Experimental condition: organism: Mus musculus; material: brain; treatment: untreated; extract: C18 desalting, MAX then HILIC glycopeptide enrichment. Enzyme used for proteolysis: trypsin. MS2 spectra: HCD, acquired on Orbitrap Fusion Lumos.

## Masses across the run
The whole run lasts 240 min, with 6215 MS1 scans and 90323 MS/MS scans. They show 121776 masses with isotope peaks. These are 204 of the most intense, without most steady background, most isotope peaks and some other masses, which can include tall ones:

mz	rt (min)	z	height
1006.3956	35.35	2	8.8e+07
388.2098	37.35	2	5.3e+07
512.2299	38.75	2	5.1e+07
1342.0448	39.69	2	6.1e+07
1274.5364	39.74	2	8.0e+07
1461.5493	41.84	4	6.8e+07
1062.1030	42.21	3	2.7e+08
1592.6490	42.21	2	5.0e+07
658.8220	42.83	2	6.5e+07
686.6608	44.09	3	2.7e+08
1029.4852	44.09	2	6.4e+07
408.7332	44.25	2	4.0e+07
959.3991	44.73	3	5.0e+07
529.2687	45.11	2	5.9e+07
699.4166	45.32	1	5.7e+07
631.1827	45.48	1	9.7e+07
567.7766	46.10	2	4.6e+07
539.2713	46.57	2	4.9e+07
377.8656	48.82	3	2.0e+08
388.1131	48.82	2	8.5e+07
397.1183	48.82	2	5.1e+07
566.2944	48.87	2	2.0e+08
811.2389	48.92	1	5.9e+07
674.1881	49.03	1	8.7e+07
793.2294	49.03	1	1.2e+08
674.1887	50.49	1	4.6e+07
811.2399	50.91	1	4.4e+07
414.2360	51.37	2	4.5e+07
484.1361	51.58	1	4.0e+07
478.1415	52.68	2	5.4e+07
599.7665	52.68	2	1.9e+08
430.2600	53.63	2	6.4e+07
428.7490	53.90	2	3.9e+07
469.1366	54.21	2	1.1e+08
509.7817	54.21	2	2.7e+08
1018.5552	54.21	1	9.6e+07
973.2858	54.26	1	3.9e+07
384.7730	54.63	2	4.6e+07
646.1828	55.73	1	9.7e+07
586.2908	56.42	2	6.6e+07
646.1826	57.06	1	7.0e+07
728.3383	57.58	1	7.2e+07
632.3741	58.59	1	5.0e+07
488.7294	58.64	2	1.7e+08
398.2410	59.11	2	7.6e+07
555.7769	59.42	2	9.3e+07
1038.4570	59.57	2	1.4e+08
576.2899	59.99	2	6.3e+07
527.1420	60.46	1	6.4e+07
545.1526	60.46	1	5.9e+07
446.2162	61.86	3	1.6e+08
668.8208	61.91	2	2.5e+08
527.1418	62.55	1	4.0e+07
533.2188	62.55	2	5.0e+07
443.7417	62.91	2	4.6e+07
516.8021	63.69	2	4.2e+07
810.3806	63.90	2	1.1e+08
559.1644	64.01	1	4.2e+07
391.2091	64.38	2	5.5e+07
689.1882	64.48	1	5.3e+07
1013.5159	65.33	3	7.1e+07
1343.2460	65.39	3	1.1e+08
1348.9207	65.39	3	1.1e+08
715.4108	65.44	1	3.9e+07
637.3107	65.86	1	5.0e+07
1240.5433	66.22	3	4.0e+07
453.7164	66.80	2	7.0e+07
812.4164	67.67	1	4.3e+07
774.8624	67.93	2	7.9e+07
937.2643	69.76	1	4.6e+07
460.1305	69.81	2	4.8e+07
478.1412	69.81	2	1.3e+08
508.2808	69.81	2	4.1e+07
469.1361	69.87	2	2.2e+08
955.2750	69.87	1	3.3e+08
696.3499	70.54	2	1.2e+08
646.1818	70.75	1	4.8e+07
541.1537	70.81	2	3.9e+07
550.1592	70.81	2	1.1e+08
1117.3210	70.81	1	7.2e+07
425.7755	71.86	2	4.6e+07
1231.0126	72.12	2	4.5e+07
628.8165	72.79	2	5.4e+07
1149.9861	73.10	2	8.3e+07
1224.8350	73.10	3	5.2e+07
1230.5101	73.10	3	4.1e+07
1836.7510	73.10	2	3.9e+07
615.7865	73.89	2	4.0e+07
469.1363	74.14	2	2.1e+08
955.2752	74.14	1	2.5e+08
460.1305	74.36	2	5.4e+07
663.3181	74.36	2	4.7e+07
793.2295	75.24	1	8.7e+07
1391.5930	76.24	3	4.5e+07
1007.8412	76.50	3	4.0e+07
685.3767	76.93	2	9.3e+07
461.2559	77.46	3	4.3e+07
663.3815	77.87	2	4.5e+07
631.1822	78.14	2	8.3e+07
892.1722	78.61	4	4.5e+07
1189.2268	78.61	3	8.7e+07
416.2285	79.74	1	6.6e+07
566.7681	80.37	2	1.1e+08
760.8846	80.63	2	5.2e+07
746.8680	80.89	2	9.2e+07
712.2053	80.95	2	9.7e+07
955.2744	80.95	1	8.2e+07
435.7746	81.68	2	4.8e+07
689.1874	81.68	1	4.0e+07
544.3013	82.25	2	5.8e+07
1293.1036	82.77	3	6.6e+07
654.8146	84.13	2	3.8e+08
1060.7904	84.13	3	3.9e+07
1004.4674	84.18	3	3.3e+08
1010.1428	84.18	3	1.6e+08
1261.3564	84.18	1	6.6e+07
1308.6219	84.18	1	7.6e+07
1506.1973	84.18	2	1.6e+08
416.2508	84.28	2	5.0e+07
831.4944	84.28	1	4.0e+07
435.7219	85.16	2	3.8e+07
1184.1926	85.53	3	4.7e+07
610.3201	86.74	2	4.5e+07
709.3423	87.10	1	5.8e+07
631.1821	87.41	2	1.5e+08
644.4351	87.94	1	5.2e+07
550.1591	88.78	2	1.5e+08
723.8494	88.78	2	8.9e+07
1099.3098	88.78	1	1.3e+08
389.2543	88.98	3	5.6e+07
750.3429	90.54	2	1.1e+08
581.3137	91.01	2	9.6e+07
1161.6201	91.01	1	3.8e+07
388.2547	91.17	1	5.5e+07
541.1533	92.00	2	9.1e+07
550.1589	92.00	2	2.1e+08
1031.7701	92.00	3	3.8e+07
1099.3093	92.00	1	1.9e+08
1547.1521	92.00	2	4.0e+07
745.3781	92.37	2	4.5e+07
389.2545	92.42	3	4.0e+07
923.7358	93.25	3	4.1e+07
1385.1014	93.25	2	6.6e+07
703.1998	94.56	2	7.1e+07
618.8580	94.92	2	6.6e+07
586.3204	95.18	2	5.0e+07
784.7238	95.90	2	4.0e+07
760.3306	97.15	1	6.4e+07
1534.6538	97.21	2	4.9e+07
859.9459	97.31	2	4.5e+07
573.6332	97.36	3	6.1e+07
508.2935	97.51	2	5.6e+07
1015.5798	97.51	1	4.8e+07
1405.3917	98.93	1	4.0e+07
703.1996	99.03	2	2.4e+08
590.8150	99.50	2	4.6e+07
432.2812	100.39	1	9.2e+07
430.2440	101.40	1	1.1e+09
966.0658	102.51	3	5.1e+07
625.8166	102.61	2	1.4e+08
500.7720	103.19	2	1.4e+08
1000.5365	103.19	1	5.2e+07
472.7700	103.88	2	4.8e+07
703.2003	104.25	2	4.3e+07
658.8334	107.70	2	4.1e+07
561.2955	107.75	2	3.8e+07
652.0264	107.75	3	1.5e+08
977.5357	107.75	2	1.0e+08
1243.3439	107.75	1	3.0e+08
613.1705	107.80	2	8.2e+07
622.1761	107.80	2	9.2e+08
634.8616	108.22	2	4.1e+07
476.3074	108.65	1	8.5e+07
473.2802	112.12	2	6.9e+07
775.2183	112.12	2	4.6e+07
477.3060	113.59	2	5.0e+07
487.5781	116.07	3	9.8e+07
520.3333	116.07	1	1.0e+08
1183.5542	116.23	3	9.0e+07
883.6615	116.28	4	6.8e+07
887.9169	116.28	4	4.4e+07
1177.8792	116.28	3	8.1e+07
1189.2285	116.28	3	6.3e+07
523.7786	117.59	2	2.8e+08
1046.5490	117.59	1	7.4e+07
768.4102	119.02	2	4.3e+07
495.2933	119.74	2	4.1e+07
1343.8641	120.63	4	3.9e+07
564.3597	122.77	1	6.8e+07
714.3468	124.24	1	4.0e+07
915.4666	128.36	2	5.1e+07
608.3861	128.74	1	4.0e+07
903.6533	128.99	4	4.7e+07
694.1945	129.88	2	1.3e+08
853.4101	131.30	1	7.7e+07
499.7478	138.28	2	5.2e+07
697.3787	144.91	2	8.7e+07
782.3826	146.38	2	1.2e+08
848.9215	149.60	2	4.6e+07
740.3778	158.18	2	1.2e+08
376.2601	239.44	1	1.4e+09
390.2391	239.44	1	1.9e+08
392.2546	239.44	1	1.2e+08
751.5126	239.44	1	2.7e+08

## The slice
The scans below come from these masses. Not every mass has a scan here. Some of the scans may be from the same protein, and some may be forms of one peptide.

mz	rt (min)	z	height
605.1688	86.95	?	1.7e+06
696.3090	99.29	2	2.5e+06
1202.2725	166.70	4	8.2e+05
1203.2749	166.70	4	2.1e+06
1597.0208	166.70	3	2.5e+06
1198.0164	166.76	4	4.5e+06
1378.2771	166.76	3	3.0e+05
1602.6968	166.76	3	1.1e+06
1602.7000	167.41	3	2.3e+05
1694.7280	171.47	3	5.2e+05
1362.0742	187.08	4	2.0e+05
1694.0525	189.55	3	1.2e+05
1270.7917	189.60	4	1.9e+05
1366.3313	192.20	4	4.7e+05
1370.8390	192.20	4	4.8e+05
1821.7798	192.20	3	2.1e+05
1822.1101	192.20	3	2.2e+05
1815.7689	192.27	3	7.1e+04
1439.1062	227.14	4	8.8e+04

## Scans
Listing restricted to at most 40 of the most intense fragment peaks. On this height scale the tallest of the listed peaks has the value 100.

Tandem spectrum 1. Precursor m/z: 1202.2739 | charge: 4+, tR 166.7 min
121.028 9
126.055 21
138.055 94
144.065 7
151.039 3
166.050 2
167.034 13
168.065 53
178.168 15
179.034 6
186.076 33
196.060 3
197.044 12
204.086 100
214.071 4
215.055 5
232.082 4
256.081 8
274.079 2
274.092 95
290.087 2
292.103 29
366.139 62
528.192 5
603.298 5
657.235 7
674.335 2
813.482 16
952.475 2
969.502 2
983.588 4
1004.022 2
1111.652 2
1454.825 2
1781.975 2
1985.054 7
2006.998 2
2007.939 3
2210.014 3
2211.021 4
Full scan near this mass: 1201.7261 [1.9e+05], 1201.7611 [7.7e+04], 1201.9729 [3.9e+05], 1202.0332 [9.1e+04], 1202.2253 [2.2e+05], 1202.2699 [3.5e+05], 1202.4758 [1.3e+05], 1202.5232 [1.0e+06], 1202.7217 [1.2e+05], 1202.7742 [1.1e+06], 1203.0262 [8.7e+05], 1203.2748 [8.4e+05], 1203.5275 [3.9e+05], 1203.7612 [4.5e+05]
Sequence: NNVTEIQGIPGAASGLIK plus an N-glycan near 3024 Da; its composition is open 90%
Source protein: Solute carrier family 12 member 5 (Slc12a5, Q91V14)
Explained peaks:
HexNAc fragment 138.06
HexNAc fragment 144.07
HexNAc-2H2O 168.07
HexNAc-H2O 186.08
HexNAc 204.09
NeuAc-H2O 274.09
NeuAc 292.10
HexHexNAc 366.14
Hex2HexNAc 528.19
HexHexNAcNeuAc 657.24
y9 813.48
b9-NH3 952.48
b9 969.50
y11 983.59
y12 1111.65
y15 1454.83
Y0 1781.98
Y1 1985.05

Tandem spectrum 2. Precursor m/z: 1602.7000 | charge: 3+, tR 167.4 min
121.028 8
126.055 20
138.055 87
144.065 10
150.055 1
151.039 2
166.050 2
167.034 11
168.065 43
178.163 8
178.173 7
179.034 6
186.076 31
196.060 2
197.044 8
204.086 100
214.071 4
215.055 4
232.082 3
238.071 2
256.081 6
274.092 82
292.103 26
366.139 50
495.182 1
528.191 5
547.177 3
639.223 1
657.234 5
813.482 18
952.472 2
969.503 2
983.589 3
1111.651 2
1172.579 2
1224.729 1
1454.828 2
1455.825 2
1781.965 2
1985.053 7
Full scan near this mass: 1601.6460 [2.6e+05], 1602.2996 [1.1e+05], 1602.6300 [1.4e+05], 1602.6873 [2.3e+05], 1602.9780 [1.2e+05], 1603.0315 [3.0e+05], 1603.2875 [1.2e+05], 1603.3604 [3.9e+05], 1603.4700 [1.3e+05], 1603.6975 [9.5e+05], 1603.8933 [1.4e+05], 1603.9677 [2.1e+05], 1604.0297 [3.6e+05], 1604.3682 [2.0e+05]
Sequence: NNVTEIQGIPGAASGLIK plus an N-glycan near 3024 Da; its composition is open 90%
Source protein: Solute carrier family 12 member 5 (Slc12a5, Q91V14)
Explained peaks:
HexNAc fragment 138.06
HexNAc fragment 144.07
HexNAc-2H2O 168.07
HexNAc-H2O 186.08
HexNAc 204.09
NeuAc-H2O 274.09
NeuAc 292.10
HexHexNAc 366.14
Hex2HexNAc 528.19
HexHexNAcNeuAc 657.23
y9 813.48
b9-NH3 952.47
b9 969.50
y11 983.59
y12 1111.65
y13 1224.73
y15 1454.83
y15 isotope 1455.83
Y0 1781.97
Y1 1985.05

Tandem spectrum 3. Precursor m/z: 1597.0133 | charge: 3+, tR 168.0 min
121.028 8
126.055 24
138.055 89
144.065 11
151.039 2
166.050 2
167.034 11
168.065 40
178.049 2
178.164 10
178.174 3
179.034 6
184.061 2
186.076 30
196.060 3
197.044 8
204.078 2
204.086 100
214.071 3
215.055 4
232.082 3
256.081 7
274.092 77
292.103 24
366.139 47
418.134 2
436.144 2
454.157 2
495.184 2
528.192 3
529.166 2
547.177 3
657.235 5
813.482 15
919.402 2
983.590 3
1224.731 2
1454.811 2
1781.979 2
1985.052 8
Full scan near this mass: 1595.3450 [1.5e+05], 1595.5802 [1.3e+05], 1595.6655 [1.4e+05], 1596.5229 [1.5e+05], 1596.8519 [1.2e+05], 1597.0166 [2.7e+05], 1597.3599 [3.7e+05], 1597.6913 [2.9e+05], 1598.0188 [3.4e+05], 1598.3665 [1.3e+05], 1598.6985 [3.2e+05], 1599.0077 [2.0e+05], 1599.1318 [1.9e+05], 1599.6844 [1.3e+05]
Sequence: NN(+3007.06)VTEIQGIPGAASGLIK 90%
Source protein: Solute carrier family 12 member 5 (Slc12a5, Q91V14)
Explained peaks:
HexNAc fragment 138.06
HexNAc fragment 144.07
HexNAc-2H2O 168.07
HexNAc-H2O 186.08
HexNAc 204.09
NeuAc-H2O 274.09
NeuAc 292.10
HexHexNAc 366.14
Hex2HexNAc 528.19
HexHexNAcNeuAc 657.24
y9 813.48
y11 983.59
y13 1224.73
y15 1454.81
Y0 1781.98
Y1 1985.05

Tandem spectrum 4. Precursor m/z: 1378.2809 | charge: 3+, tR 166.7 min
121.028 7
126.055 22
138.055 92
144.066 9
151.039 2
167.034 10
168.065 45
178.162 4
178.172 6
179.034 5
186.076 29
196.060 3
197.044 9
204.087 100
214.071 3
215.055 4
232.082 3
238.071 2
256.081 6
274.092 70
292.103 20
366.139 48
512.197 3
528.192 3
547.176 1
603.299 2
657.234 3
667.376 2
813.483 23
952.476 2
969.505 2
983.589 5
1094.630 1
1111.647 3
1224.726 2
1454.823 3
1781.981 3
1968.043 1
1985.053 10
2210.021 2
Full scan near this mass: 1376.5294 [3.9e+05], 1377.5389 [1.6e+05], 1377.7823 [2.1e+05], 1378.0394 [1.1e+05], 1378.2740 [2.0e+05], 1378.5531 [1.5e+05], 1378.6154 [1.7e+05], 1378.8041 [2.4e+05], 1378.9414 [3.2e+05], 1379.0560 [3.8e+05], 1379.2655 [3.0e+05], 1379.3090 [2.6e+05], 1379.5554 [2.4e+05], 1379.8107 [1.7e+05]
Sequence: NN(+2350.83)VTEIQGIPGAASGLIK 90%
Source protein: Solute carrier family 12 member 5 (Slc12a5, Q91V14)
Explained peaks:
HexNAc fragment 138.06
HexNAc fragment 144.07
HexNAc-2H2O 168.07
HexNAc-H2O 186.08
HexNAc 204.09
NeuAc-H2O 274.09
NeuAc 292.10
HexHexNAc 366.14
HexHexNAcFuc 512.20
Hex2HexNAc 528.19
HexHexNAcNeuAc 657.23
y9 813.48
b9-NH3 952.48
b9 969.51
y11 983.59
y12-NH3 1094.63
y12 1111.65
y13 1224.73
y15 1454.82
Y0 1781.98
Y1 1985.05

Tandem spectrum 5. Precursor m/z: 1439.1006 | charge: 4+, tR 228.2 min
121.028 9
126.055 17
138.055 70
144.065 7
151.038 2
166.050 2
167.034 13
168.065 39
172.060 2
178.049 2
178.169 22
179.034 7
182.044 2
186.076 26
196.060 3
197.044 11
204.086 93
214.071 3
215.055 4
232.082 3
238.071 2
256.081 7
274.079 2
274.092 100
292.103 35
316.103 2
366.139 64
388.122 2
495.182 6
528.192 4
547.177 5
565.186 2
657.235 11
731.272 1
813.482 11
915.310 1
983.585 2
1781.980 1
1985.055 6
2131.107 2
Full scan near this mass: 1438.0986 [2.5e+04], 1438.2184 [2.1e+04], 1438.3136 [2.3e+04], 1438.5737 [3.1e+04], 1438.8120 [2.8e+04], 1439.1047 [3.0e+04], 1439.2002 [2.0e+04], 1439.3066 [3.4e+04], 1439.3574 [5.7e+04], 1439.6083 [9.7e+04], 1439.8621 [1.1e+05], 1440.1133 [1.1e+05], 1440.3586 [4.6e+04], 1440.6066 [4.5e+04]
Sequence: unknown

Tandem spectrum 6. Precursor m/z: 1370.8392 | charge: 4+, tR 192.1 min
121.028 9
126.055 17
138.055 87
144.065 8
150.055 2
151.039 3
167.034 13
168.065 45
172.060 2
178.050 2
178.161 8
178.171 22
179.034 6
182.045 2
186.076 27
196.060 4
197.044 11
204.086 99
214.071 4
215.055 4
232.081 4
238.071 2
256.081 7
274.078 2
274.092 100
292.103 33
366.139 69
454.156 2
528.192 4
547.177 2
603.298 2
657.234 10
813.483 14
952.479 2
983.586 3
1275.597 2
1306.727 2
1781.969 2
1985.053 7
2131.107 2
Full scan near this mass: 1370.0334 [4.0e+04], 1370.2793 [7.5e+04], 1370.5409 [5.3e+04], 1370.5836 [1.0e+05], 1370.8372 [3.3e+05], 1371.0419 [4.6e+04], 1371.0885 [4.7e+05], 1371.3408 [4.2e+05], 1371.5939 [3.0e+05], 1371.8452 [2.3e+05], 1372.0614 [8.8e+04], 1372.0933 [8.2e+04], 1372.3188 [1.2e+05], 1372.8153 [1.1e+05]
Sequence: unidentified

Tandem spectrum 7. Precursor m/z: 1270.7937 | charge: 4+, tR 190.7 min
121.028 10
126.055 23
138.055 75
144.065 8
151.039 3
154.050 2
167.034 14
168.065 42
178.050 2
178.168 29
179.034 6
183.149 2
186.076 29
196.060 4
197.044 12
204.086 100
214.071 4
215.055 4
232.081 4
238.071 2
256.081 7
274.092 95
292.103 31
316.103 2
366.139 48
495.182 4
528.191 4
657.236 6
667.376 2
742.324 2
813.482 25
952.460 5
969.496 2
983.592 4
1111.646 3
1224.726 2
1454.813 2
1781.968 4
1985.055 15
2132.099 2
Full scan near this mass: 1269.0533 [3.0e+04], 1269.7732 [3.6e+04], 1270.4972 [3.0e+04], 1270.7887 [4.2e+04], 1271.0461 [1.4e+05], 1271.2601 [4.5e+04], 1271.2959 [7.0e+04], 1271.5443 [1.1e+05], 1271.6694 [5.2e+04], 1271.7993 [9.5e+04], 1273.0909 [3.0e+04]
Sequence: NN(+3298.15)VTEIQGIPGAASGLIK 90%
Source protein: Solute carrier family 12 member 5 (Slc12a5, Q91V14)
Explained peaks:
HexNAc fragment 138.06
HexNAc fragment 144.07
HexNAc-2H2O 168.07
HexNAc-H2O 186.08
HexNAc 204.09
NeuAc-H2O 274.09
NeuAc 292.10
HexHexNAc 366.14
Hex2HexNAc 528.19
HexHexNAcNeuAc 657.24
y9 813.48
b9 969.50
y11 983.59
y12 1111.65
y13 1224.73
y15 1454.81
Y0 1781.97
Y1 1985.06

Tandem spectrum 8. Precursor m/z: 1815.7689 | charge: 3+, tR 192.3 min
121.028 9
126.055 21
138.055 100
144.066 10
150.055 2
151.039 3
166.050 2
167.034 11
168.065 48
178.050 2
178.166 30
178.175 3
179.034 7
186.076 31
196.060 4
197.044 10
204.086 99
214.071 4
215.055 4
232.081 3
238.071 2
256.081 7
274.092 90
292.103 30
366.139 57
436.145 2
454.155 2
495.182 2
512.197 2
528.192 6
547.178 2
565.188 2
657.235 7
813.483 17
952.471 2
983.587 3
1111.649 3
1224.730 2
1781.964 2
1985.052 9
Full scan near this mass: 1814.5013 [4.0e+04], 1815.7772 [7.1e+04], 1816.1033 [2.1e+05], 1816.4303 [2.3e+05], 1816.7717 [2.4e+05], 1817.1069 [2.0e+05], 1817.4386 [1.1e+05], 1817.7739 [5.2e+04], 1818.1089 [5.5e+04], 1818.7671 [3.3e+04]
Sequence: NN(+3663.29)VTEIQGIPGAASGLIK 90%
Source protein: Solute carrier family 12 member 5 (Slc12a5, Q91V14)
Explained peaks:
HexNAc fragment 138.06
HexNAc fragment 144.07
HexNAc-2H2O 168.07
HexNAc-H2O 186.08
HexNAc 204.09
NeuAc-H2O 274.09
NeuAc 292.10
HexHexNAc 366.14
HexHexNAcFuc 512.20
Hex2HexNAc 528.19
HexHexNAcNeuAc 657.24
y9 813.48
b9-NH3 952.47
y11 983.59
y12 1111.65
y13 1224.73
Y0 1781.96
Y1 1985.05

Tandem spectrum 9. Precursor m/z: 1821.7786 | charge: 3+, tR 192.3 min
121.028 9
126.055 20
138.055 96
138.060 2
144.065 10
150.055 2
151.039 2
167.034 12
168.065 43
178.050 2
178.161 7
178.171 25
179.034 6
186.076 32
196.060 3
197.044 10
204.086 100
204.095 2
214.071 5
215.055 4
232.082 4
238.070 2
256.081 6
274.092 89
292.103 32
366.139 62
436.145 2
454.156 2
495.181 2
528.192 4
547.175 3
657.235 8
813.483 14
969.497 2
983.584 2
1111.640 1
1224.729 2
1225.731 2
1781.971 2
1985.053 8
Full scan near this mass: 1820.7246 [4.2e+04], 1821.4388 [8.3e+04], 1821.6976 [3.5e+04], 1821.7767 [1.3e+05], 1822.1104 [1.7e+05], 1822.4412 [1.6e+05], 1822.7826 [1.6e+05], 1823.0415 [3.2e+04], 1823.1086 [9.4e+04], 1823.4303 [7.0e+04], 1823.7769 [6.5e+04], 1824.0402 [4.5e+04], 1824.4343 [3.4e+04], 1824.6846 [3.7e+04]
Sequence: NNVTEIQGIPGAASGLIK, glycosylated (about 3680 Da of glycan, composition uncertain), taking the precursor as the M+1 isotope peak 90%
Source protein: Solute carrier family 12 member 5 (Slc12a5, Q91V14)
Explained peaks:
HexNAc fragment 138.06
HexNAc fragment 144.07
HexNAc-2H2O 168.07
HexNAc-H2O 186.08
HexNAc 204.09
NeuAc-H2O 274.09
NeuAc 292.10
HexHexNAc 366.14
Hex2HexNAc 528.19
HexHexNAcNeuAc 657.24
y9 813.48
b9 969.50
y11 983.58
y12 1111.64
y13 1224.73
y13 isotope 1225.73
Y0 1781.97
Y1 1985.05

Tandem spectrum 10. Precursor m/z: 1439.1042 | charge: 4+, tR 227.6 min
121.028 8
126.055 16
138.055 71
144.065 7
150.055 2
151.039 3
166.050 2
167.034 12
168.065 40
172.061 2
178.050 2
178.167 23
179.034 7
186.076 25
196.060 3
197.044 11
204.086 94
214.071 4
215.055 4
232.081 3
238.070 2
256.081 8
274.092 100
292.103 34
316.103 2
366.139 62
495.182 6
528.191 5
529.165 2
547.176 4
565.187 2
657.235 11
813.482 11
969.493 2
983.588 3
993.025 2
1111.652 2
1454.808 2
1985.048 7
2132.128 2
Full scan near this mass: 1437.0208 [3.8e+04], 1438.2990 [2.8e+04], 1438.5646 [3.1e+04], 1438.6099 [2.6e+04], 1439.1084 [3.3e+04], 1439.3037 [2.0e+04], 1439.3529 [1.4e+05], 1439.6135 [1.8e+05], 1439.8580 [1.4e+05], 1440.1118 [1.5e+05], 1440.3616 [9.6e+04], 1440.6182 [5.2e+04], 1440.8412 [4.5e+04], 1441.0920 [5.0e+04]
Sequence: unassigned

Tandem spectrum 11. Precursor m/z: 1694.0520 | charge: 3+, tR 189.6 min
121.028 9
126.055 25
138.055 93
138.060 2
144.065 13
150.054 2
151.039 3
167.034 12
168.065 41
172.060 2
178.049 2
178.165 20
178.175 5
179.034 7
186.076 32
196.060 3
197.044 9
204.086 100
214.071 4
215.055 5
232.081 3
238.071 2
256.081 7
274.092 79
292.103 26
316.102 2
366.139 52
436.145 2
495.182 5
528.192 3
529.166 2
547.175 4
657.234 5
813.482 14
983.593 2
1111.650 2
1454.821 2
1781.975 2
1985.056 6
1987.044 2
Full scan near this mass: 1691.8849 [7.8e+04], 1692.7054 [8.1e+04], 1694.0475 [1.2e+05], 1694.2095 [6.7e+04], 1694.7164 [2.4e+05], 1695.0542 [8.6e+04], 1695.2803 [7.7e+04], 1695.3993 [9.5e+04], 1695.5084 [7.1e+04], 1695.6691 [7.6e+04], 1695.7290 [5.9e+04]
Sequence: NN(+3298.15)VTEIQGIPGAASGLIK 90%
Source protein: Solute carrier family 12 member 5 (Slc12a5, Q91V14)
Explained peaks:
HexNAc fragment 138.06
HexNAc fragment 144.07
HexNAc-2H2O 168.07
HexNAc-H2O 186.08
HexNAc 204.09
NeuAc-H2O 274.09
NeuAc 292.10
HexHexNAc 366.14
Hex2HexNAc 528.19
HexHexNAcNeuAc 657.23
y9 813.48
y11 983.59
y12 1111.65
y15 1454.82
Y0 1781.98
Y1 1985.06

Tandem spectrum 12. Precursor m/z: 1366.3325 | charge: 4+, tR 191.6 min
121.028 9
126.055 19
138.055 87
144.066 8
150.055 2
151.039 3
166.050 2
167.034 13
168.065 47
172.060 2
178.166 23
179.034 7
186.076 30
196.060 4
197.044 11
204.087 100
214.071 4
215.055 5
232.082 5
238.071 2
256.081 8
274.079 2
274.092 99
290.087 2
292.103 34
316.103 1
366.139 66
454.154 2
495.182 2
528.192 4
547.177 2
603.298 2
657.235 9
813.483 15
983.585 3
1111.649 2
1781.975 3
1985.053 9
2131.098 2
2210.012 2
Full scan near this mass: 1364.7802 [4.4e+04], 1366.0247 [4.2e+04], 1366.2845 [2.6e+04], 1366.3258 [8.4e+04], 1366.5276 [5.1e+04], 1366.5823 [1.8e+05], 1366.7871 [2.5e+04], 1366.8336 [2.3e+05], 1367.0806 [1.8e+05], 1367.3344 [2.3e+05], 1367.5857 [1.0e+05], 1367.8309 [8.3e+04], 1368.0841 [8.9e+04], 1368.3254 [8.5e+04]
Sequence: unknown

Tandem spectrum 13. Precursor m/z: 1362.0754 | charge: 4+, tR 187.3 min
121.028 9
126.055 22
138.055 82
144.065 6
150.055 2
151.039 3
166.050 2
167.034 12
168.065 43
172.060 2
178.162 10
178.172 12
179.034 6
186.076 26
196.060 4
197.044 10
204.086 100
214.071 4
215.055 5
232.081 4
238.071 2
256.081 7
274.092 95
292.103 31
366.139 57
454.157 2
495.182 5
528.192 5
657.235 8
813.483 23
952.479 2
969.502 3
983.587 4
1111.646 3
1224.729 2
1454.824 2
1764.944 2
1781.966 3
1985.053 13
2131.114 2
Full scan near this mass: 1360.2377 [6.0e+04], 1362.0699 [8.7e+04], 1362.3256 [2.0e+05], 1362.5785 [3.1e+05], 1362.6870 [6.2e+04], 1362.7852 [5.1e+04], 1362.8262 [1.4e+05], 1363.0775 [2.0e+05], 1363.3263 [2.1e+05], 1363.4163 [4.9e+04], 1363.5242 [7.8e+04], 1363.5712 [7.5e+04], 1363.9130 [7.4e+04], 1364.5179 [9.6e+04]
Sequence: NN(+3663.29)VTEIQGIPGAASGLIK 90%
Source protein: Solute carrier family 12 member 5 (Slc12a5, Q91V14)
Explained peaks:
HexNAc fragment 138.06
HexNAc fragment 144.07
HexNAc-2H2O 168.07
HexNAc-H2O 186.08
HexNAc 204.09
NeuAc-H2O 274.09
NeuAc 292.10
HexHexNAc 366.14
Hex2HexNAc 528.19
HexHexNAcNeuAc 657.24
y9 813.48
b9-NH3 952.48
b9 969.50
y11 983.59
y12 1111.65
y13 1224.73
y15 1454.82
Y0 1781.97
Y1 1985.05
Y1+Fuc 2131.11

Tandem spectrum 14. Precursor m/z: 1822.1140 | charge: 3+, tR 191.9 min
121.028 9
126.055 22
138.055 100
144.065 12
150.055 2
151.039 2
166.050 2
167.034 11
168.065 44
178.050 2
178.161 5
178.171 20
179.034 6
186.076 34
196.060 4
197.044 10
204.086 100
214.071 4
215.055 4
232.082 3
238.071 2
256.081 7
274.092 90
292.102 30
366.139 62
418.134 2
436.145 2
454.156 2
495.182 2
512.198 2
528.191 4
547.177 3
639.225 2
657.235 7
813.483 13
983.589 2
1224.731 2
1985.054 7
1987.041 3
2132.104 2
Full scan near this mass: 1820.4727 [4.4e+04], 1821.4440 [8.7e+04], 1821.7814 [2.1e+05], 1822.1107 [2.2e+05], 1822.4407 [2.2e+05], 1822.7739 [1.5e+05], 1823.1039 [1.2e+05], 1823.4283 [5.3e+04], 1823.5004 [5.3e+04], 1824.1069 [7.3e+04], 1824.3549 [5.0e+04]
Sequence: no reliable match

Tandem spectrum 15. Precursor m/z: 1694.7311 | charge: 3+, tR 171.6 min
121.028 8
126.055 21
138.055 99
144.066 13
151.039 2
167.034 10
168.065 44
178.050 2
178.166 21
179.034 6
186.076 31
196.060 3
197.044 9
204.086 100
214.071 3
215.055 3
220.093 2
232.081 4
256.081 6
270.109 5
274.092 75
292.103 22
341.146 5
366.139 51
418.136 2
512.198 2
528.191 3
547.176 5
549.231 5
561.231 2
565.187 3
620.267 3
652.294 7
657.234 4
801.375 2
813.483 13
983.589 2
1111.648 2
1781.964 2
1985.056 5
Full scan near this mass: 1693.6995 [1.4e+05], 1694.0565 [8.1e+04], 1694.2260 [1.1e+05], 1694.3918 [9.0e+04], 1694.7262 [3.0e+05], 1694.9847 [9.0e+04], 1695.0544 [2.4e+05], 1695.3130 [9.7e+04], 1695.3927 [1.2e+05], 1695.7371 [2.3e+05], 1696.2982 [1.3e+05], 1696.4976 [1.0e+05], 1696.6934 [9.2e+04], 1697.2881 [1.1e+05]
Sequence: unidentified

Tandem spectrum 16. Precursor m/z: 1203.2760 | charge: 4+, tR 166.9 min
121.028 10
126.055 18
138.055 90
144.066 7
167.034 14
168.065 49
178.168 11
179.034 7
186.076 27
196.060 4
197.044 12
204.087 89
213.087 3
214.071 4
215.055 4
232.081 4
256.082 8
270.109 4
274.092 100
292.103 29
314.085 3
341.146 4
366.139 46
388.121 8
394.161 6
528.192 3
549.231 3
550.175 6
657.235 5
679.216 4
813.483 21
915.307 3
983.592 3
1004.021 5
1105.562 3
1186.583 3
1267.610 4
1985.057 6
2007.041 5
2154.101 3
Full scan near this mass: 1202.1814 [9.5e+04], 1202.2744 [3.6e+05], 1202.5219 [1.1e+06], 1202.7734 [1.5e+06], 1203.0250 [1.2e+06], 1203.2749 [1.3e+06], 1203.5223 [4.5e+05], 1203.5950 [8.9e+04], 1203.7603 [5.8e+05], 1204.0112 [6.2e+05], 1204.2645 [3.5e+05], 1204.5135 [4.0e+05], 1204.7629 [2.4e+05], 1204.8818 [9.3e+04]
Sequence: no reliable match

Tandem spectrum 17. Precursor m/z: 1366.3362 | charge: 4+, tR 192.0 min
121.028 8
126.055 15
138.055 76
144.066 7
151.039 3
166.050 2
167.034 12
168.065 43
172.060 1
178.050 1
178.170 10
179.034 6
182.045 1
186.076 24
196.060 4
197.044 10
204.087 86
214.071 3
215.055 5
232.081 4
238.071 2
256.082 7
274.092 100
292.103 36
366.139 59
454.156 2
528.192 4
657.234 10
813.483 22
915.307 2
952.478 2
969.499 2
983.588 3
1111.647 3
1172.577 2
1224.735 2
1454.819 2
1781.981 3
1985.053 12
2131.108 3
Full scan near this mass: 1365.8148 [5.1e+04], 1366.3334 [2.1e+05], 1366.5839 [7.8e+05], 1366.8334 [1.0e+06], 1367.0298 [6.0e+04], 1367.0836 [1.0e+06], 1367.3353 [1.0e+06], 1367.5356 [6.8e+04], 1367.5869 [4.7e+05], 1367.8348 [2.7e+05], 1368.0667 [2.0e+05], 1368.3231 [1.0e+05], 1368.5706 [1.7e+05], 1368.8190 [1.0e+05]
Sequence: NNVTEIQGIPGAASGLIK carrying about 3680 Da of N-glycan of unsettled composition 90%
Source protein: Solute carrier family 12 member 5 (Slc12a5, Q91V14)
Explained peaks:
HexNAc fragment 138.06
HexNAc fragment 144.07
HexNAc-2H2O 168.07
HexNAc-H2O 186.08
HexNAc 204.09
NeuAc-H2O 274.09
NeuAc 292.10
HexHexNAc 366.14
Hex2HexNAc 528.19
HexHexNAcNeuAc 657.23
y9 813.48
b9-NH3 952.48
b9 969.50
y11 983.59
y12 1111.65
y13 1224.74
y15 1454.82
Y0 1781.98
Y1 1985.05
Y1+Fuc 2131.11

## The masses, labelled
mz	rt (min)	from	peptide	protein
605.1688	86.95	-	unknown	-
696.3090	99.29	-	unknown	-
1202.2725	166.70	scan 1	NNVTEIQGIPGAASGLIK, glycosylated (about 3024 Da of glycan, composition uncertain)	Slc12a5
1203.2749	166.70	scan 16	unknown	-
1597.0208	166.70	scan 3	NN(+3007.06)VTEIQGIPGAASGLIK	Slc12a5
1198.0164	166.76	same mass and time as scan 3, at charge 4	NN(+3007.06)VTEIQGIPGAASGLIK	Slc12a5
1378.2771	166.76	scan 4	NN(+2350.83)VTEIQGIPGAASGLIK	Slc12a5
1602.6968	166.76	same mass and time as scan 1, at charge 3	NNVTEIQGIPGAASGLIK carrying about 3024 Da of N-glycan of unsettled composition	Slc12a5
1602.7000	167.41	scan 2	NNVTEIQGIPGAASGLIK plus an N-glycan near 3024 Da; its composition is open	Slc12a5
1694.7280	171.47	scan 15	unknown	-
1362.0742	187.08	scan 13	NN(+3663.29)VTEIQGIPGAASGLIK	Slc12a5
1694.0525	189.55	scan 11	NN(+3298.15)VTEIQGIPGAASGLIK	Slc12a5
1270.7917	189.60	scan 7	NN(+3298.15)VTEIQGIPGAASGLIK	Slc12a5
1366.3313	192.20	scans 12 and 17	NNVTEIQGIPGAASGLIK carrying about 3680 Da of N-glycan of unsettled composition	Slc12a5
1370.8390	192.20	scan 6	unknown	-
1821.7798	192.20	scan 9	NNVTEIQGIPGAASGLIK, glycosylated (about 3680 Da of glycan, composition uncertain), taking the precursor as the M+1 isotope peak	Slc12a5
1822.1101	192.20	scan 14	unknown	-
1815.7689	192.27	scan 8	NN(+3663.29)VTEIQGIPGAASGLIK	Slc12a5
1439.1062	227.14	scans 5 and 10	unknown	-